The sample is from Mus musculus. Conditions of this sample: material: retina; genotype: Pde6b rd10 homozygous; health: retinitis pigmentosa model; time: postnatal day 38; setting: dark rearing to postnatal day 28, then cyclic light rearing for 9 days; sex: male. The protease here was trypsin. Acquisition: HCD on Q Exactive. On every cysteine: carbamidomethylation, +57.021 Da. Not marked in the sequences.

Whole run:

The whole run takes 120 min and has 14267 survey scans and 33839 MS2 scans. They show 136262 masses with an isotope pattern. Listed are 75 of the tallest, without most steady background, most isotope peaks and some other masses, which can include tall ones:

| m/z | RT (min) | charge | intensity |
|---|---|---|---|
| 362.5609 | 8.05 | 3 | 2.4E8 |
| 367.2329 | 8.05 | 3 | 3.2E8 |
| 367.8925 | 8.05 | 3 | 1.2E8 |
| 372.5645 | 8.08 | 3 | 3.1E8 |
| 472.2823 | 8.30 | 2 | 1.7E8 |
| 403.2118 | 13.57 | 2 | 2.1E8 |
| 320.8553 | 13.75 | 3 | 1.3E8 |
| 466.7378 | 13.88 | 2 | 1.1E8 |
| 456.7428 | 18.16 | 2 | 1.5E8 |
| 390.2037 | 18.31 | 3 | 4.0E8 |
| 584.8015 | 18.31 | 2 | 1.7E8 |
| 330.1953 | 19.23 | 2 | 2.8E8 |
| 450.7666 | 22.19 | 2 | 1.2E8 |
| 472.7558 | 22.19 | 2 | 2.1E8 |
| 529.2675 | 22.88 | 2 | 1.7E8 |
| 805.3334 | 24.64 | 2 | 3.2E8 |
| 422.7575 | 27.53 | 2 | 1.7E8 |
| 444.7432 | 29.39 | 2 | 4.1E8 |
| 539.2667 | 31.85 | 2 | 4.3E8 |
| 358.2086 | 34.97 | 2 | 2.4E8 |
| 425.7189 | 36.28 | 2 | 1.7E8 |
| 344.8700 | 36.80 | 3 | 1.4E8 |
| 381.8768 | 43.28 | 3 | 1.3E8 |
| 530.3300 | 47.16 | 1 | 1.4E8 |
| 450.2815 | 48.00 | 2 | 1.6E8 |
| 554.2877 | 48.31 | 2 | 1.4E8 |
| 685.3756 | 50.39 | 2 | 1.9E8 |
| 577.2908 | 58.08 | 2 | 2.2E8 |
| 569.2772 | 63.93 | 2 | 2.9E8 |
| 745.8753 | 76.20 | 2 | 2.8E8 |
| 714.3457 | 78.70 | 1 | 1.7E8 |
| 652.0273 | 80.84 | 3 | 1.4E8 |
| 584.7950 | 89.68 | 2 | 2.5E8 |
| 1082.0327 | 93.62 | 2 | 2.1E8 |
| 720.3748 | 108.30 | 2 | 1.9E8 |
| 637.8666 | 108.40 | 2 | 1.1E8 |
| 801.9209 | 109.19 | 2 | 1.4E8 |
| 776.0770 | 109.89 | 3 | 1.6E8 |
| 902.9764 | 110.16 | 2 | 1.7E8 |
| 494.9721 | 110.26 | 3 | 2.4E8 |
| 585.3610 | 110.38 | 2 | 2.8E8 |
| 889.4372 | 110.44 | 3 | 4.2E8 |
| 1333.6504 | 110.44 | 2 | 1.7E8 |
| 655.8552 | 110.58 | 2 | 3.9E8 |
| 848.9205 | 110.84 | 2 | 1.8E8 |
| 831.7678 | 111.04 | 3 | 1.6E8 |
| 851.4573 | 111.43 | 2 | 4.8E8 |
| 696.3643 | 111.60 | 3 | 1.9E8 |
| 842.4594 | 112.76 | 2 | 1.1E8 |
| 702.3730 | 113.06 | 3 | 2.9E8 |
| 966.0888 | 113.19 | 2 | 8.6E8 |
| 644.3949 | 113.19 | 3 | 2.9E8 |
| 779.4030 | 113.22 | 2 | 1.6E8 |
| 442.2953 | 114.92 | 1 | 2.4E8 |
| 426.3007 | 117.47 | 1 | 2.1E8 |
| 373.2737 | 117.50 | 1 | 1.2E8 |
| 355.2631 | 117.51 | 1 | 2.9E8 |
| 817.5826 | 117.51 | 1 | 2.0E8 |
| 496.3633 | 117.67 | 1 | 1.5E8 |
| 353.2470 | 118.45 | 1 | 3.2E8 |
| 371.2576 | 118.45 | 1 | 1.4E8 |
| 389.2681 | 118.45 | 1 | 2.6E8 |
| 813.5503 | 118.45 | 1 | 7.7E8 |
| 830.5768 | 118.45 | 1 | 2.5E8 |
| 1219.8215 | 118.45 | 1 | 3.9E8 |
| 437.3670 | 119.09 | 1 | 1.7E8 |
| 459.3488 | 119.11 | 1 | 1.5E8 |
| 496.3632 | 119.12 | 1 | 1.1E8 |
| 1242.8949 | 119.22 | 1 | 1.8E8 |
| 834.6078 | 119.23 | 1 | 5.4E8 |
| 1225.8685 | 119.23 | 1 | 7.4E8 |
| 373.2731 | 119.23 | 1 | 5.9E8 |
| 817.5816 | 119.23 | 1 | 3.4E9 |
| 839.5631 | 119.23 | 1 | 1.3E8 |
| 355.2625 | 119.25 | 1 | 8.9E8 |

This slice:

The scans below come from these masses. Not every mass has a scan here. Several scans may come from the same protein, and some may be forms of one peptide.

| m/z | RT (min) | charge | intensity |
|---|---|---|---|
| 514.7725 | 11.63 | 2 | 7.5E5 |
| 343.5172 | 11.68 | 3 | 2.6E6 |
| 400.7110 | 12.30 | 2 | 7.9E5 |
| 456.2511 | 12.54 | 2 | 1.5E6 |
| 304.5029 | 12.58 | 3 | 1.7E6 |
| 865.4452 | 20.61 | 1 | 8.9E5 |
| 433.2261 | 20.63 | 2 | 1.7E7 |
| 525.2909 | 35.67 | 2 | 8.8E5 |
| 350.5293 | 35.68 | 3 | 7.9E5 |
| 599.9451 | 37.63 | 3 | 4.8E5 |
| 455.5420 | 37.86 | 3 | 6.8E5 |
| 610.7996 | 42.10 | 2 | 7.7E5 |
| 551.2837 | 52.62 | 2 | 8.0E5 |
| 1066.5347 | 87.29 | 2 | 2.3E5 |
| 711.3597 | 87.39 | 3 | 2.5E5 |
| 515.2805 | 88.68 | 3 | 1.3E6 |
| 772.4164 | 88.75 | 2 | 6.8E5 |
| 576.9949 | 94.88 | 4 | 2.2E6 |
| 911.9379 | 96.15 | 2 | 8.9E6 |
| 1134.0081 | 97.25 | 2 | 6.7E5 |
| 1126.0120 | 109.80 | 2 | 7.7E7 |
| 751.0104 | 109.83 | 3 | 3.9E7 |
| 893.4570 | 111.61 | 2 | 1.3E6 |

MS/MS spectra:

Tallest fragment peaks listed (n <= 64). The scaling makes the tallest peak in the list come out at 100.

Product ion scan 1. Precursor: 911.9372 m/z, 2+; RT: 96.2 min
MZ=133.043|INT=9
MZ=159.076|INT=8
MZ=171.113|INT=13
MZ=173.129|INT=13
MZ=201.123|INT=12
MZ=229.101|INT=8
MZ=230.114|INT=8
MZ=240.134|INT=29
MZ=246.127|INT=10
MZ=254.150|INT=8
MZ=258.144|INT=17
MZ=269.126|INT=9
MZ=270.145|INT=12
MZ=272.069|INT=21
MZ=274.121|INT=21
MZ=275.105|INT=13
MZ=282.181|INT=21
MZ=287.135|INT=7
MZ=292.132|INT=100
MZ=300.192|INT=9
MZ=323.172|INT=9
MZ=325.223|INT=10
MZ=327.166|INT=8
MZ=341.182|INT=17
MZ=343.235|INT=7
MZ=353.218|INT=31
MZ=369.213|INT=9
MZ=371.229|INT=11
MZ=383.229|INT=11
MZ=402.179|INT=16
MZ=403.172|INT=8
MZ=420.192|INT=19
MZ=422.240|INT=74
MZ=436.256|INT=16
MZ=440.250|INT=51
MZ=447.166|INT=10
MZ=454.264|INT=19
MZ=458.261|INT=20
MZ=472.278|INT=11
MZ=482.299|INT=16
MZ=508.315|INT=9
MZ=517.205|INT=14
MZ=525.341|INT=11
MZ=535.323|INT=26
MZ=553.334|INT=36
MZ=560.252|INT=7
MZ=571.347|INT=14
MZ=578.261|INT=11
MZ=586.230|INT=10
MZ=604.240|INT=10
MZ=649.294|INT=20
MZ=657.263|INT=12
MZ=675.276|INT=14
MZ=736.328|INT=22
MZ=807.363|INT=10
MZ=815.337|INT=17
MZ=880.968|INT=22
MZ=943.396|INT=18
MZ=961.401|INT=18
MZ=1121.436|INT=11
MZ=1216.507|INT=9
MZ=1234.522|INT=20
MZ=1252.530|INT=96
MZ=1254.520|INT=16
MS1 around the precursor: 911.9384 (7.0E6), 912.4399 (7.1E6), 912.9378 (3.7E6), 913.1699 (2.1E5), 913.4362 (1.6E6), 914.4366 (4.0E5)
Hits:
1) VASISLPTSCASAGTQCL (99%)
From: Serine protease 1 (PRSS1, P00760, Bos taurus), a common contaminant
Ion assignments: 292.132 is y2, 1252.530 is y12, 440.250 is b5-H2O, 553.334 is b6-H2O, 353.218 is b4-H2O, 240.134 is b3-H2O, 736.328 is y7, 274.121 is y2-H2O, 649.294 is y6, 1234.522 is y12-H2O, 458.261 is b5, 420.192 is y3, 258.144 is b3, 402.179 is y3-H2O, 571.347 is b6, 517.205 is int PTSCA, 171.113 is b2, 173.129 is int SI-CO, 201.123 is int SI, 371.229 is b4, 578.261 is y5, 447.166 is int GTQC, 604.240 is int PTSCAS, 807.363 is y8, 133.043 is C(cam) immonium, 269.126 is int GTQ-H2O, 159.076 is int AS, 230.114 is int TQ, 343.235 is a4, 560.252 is y5-H2O, 287.135 is int GTQ

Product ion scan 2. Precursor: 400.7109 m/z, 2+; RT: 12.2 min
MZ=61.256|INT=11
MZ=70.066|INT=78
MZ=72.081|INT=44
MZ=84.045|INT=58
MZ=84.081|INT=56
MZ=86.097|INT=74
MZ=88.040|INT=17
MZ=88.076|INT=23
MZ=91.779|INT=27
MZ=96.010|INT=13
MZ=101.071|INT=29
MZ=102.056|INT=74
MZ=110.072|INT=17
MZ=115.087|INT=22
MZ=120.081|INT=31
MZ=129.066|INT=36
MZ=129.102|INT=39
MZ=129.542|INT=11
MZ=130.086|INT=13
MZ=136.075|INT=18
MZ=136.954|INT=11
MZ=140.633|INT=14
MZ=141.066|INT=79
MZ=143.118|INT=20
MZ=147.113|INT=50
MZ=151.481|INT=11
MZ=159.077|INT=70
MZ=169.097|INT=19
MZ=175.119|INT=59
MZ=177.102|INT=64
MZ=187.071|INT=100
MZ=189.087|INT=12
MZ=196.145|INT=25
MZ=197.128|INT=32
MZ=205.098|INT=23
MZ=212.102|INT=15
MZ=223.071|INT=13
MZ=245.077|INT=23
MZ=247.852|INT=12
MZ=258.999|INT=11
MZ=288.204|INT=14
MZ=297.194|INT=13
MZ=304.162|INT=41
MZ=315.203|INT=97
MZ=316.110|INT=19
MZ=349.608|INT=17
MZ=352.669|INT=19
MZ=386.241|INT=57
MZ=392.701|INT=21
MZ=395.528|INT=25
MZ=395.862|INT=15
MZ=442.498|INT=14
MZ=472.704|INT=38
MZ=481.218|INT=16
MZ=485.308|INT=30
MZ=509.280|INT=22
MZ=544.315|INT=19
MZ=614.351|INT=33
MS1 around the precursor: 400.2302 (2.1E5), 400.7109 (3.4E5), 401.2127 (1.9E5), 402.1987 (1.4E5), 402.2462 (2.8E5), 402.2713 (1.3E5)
Hits:
1) ADEVAPAK (99%)
From: ATP-citrate synthase (Acly, Q91V92)
Ion assignments: 187.071 is b2, 315.203 is y3, 70.066 is P immonium, 102.056 is E immonium, 159.077 is a2, 84.045 is E-H2O immonium, 386.241 is y4, 84.081 is K-NH3 immonium, 147.113 is y1, 72.081 is V immonium, 129.102 is y1-H2O, 614.351 is y6, 485.308 is y5, 316.110 is b3, 88.040 is D immonium, 130.086 is y1-NH3, 297.194 is y3-H2O

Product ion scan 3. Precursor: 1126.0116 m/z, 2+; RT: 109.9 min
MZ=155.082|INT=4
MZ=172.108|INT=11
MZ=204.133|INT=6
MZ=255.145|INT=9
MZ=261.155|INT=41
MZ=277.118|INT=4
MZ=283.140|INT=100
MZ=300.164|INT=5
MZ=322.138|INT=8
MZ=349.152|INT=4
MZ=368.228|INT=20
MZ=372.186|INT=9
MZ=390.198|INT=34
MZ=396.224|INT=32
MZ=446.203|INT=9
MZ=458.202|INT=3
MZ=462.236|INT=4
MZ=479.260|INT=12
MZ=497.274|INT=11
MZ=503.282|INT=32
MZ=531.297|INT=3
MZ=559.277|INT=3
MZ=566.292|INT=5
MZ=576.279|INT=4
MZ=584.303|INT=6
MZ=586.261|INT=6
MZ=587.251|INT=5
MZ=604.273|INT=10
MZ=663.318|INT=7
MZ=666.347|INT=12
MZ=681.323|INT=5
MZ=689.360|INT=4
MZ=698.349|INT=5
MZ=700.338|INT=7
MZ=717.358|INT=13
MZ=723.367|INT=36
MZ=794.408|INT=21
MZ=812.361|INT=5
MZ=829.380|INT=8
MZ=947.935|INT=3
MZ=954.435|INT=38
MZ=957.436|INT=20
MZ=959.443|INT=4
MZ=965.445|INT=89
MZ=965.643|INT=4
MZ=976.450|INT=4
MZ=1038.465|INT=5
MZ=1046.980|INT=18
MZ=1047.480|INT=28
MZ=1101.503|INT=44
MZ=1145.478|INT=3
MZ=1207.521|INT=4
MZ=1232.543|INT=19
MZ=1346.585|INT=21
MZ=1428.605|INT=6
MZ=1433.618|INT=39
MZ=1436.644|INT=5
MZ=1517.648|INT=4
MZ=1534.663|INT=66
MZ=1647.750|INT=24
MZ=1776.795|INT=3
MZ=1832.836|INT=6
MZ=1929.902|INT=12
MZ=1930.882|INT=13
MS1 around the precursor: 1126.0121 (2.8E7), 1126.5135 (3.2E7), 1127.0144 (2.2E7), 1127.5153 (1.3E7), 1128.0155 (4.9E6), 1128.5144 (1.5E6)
Hits:
1) SAYPGQITSNMFCAGYLEGGK (99%)
From: Serine protease 1 (PRSS1, P00760, Bos taurus), a common contaminant
Ion assignments: 283.140 is int PGQ, 965.445 is y18²⁺, 1534.663 is y14, 1101.503 is y10, 261.155 is y3, 1433.618 is y13, 954.435 is y9, 723.367 is y7, 390.198 is y4, 396.224 is int PGQI, 503.282 is y5, 1047.480 is y19²⁺ iso1, 1647.750 is y15, 794.408 is y8, 1346.585 is y12, 1232.543 is y11, 1046.980 is y19²⁺, 717.358 is b7, 666.347 is y6, 497.274 is int PGQIT, 604.273 is b6, 372.186 is y4-H2O, 446.203 is int YPGQ, 322.138 is b3, 204.133 is y2, 1832.836 is y17, 584.303 is int PGQITS, 586.261 is b6-H2O, 1038.465 is y19-NH3²⁺, 587.251 is b6-NH3, 576.279 is a6, 689.360 is a7, 155.082 is int PG, 1517.648 is y14-NH3, 458.202 is b5-H2O

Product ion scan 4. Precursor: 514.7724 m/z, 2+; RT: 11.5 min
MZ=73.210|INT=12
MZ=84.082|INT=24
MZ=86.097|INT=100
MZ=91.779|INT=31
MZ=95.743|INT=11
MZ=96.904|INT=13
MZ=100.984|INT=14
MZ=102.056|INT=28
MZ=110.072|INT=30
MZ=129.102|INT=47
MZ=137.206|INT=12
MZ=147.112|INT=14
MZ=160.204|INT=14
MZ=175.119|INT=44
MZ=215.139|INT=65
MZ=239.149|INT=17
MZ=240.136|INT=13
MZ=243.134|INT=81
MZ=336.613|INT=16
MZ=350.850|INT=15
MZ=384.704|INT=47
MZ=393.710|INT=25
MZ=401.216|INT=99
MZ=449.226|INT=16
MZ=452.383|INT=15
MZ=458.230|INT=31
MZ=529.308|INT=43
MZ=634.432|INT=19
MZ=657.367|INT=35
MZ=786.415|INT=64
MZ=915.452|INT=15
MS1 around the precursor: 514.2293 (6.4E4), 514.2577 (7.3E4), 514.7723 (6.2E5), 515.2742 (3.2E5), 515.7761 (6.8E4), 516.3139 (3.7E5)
Hits:
1) LEEQKPER (99%)
From: Translationally-controlled tumor protein (Tpt1, P63028)
Ion assignments: 86.097 is L/I immonium, 401.216 is y3, 243.134 is b2, 215.139 is a2, 786.415 is y6, 384.704 is y6-H2O²⁺, 175.119 is y1, 529.308 is y4, 657.367 is y5, 458.230 is y7²⁺, 102.056 is E immonium, 393.710 is y6²⁺, 84.082 is K-NH3 immonium, 449.226 is y7-H2O²⁺, 915.452 is y7

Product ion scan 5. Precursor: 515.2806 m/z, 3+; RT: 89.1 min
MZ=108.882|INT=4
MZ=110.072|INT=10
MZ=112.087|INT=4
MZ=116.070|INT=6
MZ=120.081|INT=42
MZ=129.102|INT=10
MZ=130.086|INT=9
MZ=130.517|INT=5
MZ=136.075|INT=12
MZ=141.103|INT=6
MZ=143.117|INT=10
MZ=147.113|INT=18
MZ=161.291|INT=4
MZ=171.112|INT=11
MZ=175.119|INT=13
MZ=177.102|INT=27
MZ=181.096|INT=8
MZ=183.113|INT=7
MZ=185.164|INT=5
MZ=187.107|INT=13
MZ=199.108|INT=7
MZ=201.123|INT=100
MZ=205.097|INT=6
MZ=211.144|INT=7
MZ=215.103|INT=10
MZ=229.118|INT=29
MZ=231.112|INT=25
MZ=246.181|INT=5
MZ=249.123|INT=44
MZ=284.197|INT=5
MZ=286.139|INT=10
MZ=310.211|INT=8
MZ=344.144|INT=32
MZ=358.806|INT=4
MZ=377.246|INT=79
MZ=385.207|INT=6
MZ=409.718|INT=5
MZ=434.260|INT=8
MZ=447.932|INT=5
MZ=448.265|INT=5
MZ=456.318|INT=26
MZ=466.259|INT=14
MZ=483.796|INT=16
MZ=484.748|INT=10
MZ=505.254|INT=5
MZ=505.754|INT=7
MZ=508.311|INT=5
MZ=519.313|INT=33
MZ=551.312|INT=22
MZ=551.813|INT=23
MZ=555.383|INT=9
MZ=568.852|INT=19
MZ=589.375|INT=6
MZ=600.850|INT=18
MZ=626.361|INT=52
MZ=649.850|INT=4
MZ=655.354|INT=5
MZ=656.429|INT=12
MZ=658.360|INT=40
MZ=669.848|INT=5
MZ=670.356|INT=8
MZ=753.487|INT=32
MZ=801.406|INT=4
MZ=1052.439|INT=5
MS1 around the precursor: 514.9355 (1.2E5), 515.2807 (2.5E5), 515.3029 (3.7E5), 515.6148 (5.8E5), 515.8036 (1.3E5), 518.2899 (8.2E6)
Hits:
1) DLDVAVLVGSM(ox)PRR (90%)
From: Malate dehydrogenase, cytoplasmic (Mdh1, P14152)
Ion assignments: 201.123 is a2, 626.361 is y12-CH4SO²⁺, 658.360 is y12²⁺, 519.313 is y10-CH4SO²⁺, 344.144 is b3, 229.118 is b2, 551.813 is y10²⁺ iso1, 551.312 is y10²⁺, 568.852 is y11-CH4SO²⁺, 600.850 is y11²⁺, 466.259 is y8²⁺, 175.119 is y1, 286.139 is int DVA, 434.260 is y8-CH4SO²⁺, 385.207 is int DVAV, 409.718 is y7²⁺, 284.197 is int AVL, 649.850 is y12-NH3²⁺, 801.406 is y7-NH3, 112.087 is R-NH3 immonium

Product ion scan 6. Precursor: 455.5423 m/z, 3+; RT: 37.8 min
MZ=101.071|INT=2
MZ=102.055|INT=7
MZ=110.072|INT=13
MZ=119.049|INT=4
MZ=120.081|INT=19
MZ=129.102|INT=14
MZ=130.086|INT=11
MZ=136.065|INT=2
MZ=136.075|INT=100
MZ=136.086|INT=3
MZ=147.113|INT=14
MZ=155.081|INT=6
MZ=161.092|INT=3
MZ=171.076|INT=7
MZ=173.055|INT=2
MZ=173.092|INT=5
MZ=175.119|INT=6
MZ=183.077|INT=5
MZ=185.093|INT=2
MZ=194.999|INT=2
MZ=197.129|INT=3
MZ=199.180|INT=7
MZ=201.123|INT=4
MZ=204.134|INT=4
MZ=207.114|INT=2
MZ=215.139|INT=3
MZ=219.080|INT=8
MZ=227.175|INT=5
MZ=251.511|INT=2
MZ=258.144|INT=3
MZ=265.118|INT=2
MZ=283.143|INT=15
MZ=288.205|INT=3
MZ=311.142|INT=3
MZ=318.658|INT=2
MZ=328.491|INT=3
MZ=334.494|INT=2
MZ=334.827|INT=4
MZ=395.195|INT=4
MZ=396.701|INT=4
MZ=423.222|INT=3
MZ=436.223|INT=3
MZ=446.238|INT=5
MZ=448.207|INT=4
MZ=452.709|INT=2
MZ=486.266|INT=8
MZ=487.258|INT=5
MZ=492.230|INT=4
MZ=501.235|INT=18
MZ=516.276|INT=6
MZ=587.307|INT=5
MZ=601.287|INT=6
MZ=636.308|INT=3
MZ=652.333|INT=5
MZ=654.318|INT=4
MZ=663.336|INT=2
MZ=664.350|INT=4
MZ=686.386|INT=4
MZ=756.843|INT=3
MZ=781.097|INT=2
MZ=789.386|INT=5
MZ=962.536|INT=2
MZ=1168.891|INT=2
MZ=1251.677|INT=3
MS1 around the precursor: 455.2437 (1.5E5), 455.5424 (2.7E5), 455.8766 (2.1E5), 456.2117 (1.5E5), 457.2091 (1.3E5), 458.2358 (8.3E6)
Hits:
1) EAYPDHTQFEK (99%)
From: Thymocyte nuclear protein 1 (Thyn1, Q91YJ3)
Ion assignments: 136.075 is Y immonium, 120.081 is F immonium, 501.235 is y8²⁺, 129.102 is y1-H2O, 147.113 is y1, 110.072 is H immonium, 130.086 is y1-NH3, 102.055 is a1, 789.386 is y6, 173.092 is a2, 652.333 is y5, 183.077 is b2-H2O, 492.230 is y8-H2O²⁺, 395.195 is y6²⁺, 258.144 is y2-H2O, 423.222 is y3, 452.709 is y7²⁺, 334.494 is y8³⁺, 101.071 is Q immonium

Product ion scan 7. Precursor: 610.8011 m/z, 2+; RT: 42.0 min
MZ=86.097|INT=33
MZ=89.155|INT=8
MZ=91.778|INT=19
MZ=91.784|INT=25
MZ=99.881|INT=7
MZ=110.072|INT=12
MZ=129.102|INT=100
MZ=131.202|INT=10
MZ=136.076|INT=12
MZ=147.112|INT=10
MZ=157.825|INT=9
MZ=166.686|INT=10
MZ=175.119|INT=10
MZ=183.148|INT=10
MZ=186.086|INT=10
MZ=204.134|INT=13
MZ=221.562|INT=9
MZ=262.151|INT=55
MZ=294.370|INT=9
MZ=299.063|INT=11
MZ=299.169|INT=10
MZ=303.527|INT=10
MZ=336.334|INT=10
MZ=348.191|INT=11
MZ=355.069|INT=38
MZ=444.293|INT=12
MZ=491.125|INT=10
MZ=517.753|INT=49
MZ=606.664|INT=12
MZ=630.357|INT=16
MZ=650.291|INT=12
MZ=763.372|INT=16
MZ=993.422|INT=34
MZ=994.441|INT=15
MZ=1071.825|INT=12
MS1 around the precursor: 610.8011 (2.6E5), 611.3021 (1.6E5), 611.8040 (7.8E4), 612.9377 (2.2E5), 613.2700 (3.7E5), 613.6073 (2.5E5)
Hits:
1) KVDDIICDSR (99%)
From: Laminin subunit beta-1 (Lamb1, P02469)
Ion assignments: 262.151 is y2, 993.422 is y8, 86.097 is L/I immonium, 763.372 is y6, 650.291 is y5, 175.119 is y1

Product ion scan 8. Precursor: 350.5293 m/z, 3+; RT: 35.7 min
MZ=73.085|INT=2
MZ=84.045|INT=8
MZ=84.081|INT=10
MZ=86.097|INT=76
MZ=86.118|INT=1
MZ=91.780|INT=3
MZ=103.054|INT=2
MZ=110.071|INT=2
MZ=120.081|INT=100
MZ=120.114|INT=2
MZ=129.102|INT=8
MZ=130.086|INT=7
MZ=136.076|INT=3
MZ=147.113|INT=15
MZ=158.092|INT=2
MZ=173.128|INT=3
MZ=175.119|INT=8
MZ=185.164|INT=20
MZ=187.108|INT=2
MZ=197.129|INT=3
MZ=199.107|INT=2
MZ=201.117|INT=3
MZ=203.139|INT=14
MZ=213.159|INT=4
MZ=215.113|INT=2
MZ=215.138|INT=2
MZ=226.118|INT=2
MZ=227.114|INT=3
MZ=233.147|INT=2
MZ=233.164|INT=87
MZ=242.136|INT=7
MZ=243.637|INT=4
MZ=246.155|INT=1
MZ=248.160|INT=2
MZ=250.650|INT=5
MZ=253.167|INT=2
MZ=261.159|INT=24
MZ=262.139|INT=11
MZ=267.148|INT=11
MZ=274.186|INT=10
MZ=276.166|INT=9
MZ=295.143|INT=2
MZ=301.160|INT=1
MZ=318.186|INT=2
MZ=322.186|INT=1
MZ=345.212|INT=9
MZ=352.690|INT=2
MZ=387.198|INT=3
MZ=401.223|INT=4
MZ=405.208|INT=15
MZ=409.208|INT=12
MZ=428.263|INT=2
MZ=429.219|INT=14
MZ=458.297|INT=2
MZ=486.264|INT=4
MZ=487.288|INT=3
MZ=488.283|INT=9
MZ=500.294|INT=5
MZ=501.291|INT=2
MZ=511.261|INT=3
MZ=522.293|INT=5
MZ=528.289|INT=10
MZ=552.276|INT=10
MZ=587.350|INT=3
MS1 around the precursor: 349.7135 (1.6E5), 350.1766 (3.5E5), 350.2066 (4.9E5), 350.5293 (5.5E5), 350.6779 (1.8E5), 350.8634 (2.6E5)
Hits:
1) SRGQVLFDK (99%)
From: Band 4.1-like protein 3 (Epb41l3, Q9WV92)
Ion assignments: 120.081 is F immonium, 233.164 is int LF-CO, 86.097 is L/I immonium, 261.159 is int LF, 185.164 is int VL-CO, 147.113 is y1, 429.219 is b4, 409.208 is y3, 262.139 is y2, 84.081 is K-NH3 immonium, 528.289 is b5, 488.283 is int QVLF, 129.102 is y1-H2O, 84.045 is Q-NH3 immonium, 130.086 is y1-NH3, 500.294 is a5, 522.293 is y4, 213.159 is int VL, 401.223 is a4, 511.261 is b5-NH3, 227.114 is b2-NH3, 215.113 is b4²⁺, 301.160 is b3

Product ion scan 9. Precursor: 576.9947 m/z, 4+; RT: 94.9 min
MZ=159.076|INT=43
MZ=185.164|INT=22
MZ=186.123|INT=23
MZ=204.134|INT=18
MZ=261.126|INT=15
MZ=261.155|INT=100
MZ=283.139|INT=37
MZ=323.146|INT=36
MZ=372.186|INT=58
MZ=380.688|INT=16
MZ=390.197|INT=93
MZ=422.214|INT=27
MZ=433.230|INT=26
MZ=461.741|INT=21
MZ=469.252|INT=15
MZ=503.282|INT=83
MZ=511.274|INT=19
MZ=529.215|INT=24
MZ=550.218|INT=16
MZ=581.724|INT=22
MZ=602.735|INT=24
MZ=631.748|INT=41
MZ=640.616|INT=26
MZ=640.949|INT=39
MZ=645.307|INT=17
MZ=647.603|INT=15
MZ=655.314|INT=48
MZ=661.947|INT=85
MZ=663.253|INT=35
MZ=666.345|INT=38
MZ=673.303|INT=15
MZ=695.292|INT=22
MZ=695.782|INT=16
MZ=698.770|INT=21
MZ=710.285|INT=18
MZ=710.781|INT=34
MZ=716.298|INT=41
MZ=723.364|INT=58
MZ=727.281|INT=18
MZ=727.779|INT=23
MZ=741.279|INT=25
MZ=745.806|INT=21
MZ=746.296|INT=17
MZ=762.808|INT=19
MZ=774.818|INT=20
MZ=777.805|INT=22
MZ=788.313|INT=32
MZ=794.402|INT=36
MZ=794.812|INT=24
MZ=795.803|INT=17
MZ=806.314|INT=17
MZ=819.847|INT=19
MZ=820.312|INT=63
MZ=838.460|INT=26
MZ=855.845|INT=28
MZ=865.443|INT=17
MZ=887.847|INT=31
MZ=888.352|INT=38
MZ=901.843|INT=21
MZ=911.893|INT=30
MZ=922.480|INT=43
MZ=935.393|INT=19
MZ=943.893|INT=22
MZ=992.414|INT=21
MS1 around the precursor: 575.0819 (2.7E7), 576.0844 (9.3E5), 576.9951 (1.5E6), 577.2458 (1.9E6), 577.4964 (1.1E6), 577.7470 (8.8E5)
Hits: unknown

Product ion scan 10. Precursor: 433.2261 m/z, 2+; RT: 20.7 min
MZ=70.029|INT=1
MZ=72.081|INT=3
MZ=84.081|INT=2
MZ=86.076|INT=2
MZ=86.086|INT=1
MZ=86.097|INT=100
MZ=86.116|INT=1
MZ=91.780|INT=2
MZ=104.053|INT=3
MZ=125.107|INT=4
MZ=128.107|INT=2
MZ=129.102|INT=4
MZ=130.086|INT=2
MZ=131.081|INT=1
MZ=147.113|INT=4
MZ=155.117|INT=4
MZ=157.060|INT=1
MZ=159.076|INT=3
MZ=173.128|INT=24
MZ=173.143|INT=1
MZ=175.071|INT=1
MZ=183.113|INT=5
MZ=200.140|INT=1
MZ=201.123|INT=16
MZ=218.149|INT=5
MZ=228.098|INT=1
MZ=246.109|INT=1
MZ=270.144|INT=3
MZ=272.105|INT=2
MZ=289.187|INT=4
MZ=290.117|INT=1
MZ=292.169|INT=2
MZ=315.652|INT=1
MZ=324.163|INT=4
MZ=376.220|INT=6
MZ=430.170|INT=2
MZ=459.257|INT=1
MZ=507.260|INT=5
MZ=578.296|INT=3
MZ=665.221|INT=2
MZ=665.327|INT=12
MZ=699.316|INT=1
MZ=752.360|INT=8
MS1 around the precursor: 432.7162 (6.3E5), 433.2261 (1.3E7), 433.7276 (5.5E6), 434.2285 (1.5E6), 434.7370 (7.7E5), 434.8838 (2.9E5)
Hits:
1) LSSAMSAAK (99%)
From: Malate dehydrogenase, cytoplasmic (Mdh1, P14152)
Ion assignments: 86.097 is L/I immonium, 173.128 is a2, 201.123 is b2, 665.327 is y7, 752.360 is y8, 376.220 is y4, 183.113 is b2-H2O, 218.149 is y2, 507.260 is y5, 129.102 is y1-H2O, 147.113 is y1, 324.163 is y7-H2O²⁺, 289.187 is y3, 578.296 is y6, 104.053 is M immonium, 159.076 is int SA, 270.144 is b3-H2O, 84.081 is K-NH3 immonium, 272.105 is int SAM-H2O, 130.086 is y1-NH3, 157.060 is int SS-H2O, 290.117 is int SAM, 131.081 is int SA-CO, 228.098 is int SSA-H2O, 200.140 is y2-H2O, 175.071 is int SS, 246.109 is int SSA

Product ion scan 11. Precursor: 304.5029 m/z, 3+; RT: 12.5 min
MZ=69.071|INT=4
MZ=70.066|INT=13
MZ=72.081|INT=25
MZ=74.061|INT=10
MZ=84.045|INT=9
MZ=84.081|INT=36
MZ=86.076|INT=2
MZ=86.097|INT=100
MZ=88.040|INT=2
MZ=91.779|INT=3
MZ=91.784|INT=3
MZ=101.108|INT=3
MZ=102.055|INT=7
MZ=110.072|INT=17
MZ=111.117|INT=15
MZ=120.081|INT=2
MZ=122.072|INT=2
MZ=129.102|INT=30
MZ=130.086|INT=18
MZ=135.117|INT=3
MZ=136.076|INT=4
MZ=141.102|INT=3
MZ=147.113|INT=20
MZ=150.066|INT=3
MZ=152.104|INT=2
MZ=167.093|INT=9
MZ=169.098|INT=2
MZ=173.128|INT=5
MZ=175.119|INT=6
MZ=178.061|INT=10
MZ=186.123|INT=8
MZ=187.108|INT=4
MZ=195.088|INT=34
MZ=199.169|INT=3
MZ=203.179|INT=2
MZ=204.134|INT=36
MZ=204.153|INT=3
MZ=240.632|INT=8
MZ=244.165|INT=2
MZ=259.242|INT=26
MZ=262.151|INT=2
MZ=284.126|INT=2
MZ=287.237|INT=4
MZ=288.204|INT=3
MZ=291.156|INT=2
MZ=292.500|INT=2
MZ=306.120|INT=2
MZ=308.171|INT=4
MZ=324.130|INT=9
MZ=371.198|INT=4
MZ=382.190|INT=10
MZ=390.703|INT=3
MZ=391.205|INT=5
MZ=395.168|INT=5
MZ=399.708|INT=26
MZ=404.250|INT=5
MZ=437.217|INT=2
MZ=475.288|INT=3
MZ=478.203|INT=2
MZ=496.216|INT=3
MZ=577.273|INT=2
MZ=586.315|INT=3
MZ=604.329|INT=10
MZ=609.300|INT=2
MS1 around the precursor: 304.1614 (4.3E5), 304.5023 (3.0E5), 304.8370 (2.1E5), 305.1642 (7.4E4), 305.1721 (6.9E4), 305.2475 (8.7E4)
Hits:
1) LGHEATVGK (99%)
From: ATP-citrate synthase (Acly, Q91V92)
Ion assignments: 86.097 is L/I immonium, 204.134 is y2, 84.081 is K-NH3 immonium, 195.088 is int GH, 129.102 is y1-H2O, 399.708 is y8²⁺, 72.081 is V immonium, 147.113 is y1, 130.086 is y1-NH3, 110.072 is H immonium, 74.061 is y1²⁺, 604.329 is y6, 167.093 is int GH-CO, 324.130 is int GHE, 84.045 is E-H2O immonium, 186.123 is y2-H2O, 102.055 is E immonium, 395.168 is int GHEA, 404.250 is y4, 308.171 is b3, 371.198 is y7²⁺, 187.108 is y2-NH3, 390.703 is y8-H2O²⁺, 586.315 is y6-H2O, 475.288 is y5, 101.108 is K immonium, 306.120 is int GHE-H2O, 609.300 is b6, 152.104 is y3²⁺, 437.217 is b4

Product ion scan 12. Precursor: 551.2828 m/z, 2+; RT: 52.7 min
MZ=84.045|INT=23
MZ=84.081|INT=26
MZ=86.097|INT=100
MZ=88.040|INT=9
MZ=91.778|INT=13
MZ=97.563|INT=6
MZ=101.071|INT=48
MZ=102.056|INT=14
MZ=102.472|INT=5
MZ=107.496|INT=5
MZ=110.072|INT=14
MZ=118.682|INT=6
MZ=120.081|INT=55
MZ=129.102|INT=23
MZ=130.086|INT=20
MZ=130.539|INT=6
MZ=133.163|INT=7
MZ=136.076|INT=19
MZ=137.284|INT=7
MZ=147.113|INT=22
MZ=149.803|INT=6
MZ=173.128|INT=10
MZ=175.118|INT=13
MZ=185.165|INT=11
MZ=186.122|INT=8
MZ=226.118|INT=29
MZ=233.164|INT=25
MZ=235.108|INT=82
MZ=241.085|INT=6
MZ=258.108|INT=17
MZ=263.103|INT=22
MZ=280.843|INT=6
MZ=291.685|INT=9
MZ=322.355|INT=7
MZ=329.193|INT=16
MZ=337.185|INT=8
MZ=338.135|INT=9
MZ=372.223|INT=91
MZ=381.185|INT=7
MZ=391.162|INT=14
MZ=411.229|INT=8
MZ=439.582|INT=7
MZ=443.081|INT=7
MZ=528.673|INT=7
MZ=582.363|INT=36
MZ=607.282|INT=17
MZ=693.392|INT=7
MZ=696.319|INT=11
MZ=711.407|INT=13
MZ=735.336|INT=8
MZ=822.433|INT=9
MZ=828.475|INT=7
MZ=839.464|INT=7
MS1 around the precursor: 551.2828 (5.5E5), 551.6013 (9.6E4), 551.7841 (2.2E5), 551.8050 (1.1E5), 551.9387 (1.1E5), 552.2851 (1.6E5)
Hits:
1) DFQEPLPQK (99%)
From: Microtubule-associated protein 1A (Map1a, Q9QYR6)
Ion assignments: 86.097 is L/I immonium, 372.223 is y3, 235.108 is a2, 120.081 is F immonium, 101.071 is Q immonium, 582.363 is y5, 226.118 is int PQ, 84.081 is K-NH3 immonium, 84.045 is E-H2O immonium, 129.102 is y1-H2O, 147.113 is y1, 263.103 is b2, 130.086 is y1-NH3, 258.108 is int QE, 391.162 is b3, 102.056 is E immonium, 711.407 is y6, 88.040 is a1, 291.685 is y5²⁺, 822.433 is y7-NH3, 411.229 is y7-H2O²⁺, 839.464 is y7, 693.392 is y6-H2O

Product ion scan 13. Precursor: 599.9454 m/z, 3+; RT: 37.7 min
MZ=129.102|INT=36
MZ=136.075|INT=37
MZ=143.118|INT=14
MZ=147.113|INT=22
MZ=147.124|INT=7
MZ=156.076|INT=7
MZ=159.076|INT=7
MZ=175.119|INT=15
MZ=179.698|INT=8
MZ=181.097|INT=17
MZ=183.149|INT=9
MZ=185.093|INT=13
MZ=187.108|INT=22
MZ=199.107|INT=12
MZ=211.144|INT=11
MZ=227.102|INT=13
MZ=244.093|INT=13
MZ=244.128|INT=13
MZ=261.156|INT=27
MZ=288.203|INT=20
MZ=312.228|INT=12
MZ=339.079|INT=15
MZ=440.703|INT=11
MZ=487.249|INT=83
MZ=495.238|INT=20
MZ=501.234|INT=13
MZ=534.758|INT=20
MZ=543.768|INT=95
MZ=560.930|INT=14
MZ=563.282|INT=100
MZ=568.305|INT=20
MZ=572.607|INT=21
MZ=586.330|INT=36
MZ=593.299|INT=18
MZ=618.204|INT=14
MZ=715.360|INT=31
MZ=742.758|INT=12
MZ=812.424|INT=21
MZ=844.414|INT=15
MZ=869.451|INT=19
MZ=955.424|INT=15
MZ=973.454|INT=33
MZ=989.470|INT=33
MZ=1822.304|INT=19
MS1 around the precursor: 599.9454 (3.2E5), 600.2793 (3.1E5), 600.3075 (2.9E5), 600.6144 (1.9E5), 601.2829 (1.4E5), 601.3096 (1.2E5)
Hits:
1) EPKPEPM(ox)EEDLPENK (99%)
From: Stress-induced-phosphoprotein 1 (Stip1, Q60864)
Ion assignments: 563.282 is b5-H2O, 487.249 is y4, 129.102 is y1-H2O, 973.454 is y8, 715.360 is y6, 261.156 is y2, 147.113 is y1, 955.424 is y8-H2O, 844.414 is y7, 618.204 is int PM(ox)EED, 244.128 is y4²⁺, 227.102 is b2, 199.107 is a2

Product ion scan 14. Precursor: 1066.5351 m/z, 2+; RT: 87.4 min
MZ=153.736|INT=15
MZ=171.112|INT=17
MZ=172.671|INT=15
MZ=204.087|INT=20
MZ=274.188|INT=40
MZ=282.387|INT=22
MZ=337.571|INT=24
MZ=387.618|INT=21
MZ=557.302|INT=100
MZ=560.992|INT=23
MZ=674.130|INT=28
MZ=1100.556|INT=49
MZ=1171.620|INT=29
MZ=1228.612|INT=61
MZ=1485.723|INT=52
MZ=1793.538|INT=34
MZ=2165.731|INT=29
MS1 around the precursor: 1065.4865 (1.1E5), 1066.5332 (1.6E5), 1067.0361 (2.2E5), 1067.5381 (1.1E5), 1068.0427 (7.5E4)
Hits:
1) AVVFETGEAGAASGAGSLPGEVR (90%)
From: Microtubule-associated protein 1A (Map1a, Q9QYR6)
Ion assignments: 557.302 is y5, 1228.612 is y14, 1485.723 is y17, 1100.556 is y12, 274.188 is y2, 1171.620 is y13, 171.112 is b2

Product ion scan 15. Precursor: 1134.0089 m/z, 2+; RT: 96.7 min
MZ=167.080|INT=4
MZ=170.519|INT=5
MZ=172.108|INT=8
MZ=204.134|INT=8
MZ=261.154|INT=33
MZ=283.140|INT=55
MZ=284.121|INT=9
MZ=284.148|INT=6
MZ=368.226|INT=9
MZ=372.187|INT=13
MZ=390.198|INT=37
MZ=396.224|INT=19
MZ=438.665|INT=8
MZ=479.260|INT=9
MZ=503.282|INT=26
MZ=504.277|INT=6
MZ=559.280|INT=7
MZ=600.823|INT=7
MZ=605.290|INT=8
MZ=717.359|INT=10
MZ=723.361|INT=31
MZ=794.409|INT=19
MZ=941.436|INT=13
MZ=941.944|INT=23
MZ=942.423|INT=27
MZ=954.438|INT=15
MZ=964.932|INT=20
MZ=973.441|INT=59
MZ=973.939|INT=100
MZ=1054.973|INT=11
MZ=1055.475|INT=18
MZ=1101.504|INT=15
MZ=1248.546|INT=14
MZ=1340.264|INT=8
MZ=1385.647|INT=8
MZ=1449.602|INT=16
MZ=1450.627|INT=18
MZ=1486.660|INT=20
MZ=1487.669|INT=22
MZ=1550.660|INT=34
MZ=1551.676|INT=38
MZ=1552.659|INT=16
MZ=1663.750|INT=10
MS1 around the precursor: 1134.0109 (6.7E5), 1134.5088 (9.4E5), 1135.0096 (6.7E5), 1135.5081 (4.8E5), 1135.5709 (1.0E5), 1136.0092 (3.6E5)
Against scan 3, this peptide measures about 15.99 Da heavier. Recurring here: that scan's y2, y3, y4, y5, y7, y8, y9 and y10. Moved by the same mass, divided by the ion's charge: that scan's y11 to 1248.546, y13 to 1449.602, y14 to 1550.660, y15 to 1663.750, y18²⁺ to 973.441.
Hits:
1) SAYPGQITSNM(ox)FCAGYLEGGK (99%)
From: Serine protease 1 (PRSS1, P00760, Bos taurus), a common contaminant
Ion assignments: 973.939 is y18²⁺ iso1, 973.441 is y18²⁺, 283.140 is int PGQ, 1551.676 is y14 iso1, 390.198 is y4, 1550.660 is y14, 261.154 is y3, 723.361 is y7, 503.282 is y5, 1487.669 is y14-CH4SO iso1, 1486.660 is y14-CH4SO, 964.932 is y18-NH3²⁺, 396.224 is int PGQI, 794.409 is y8, 1055.475 is y19²⁺ iso1, 1449.602 is y13, 1101.504 is y10, 954.438 is y9, 1248.546 is y11, 372.187 is y4-H2O, 1054.973 is y19²⁺, 717.359 is b7, 1663.750 is y15, 204.134 is y2

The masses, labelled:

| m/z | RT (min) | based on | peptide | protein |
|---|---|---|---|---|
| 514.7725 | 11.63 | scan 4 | LEEQKPER | Tpt1 |
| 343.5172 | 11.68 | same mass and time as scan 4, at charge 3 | LEEQKPER | Tpt1 |
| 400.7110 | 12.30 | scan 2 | ADEVAPAK | Acly |
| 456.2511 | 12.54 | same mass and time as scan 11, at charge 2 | LGHEATVGK | Acly |
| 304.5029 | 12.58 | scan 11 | LGHEATVGK | Acly |
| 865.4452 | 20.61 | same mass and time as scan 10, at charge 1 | LSSAMSAAK | Mdh1 |
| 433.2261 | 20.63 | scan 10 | LSSAMSAAK | Mdh1 |
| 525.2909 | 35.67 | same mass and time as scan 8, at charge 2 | SRGQVLFDK | Epb41l3 |
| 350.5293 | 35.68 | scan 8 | SRGQVLFDK | Epb41l3 |
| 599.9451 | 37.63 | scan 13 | EPKPEPM(ox)EEDLPENK | Stip1 |
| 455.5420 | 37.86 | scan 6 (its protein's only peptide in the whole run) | EAYPDHTQFEK | Thyn1 (rests on one peptide) |
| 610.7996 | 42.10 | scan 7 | KVDDIICDSR | Lamb1 |
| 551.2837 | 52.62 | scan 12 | DFQEPLPQK | Map1a |
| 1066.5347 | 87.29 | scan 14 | AVVFETGEAGAASGAGSLPGEVR | Map1a |
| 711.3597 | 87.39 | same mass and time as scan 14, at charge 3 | AVVFETGEAGAASGAGSLPGEVR | Map1a |
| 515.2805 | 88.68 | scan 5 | DLDVAVLVGSM(ox)PRR | Mdh1 |
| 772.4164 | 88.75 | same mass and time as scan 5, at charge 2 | DLDVAVLVGSM(ox)PRR | Mdh1 |
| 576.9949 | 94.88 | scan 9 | unlabelled | - |
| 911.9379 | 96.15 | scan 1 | VASISLPTSCASAGTQCL | PRSS1 of Bos taurus, a contaminant |
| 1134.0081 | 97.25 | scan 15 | SAYPGQITSNM(ox)FCAGYLEGGK | PRSS1 of Bos taurus, a contaminant |
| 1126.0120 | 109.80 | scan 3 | SAYPGQITSNMFCAGYLEGGK | PRSS1 of Bos taurus, a contaminant |
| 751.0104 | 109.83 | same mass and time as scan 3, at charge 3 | SAYPGQITSNMFCAGYLEGGK | PRSS1 of Bos taurus, a contaminant |
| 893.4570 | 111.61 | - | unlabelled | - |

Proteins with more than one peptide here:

- Scans 1, 3 and 15: 2 peptides of Serine protease 1 (PRSS1, P00760, Bos taurus), a common contaminant. These scans cover residues 123-140 and 173-193 of its 246 residues.
- Scans 2 and 11: 2 peptides of ATP-citrate synthase (Acly, Q91V92). These scans cover residues 89-97 and 461-468 of its 1091 residues.
- Scans 5 and 10: 2 peptides of Malate dehydrogenase, cytoplasmic (Mdh1, P14152). These scans cover residues 80-93 and 240-248 of its 334 residues.
- Scans 12 and 14: 2 peptides of Microtubule-associated protein 1A (Map1a, Q9QYR6). These scans cover residues 1090-1112 and 1728-1736 of its 2776 residues.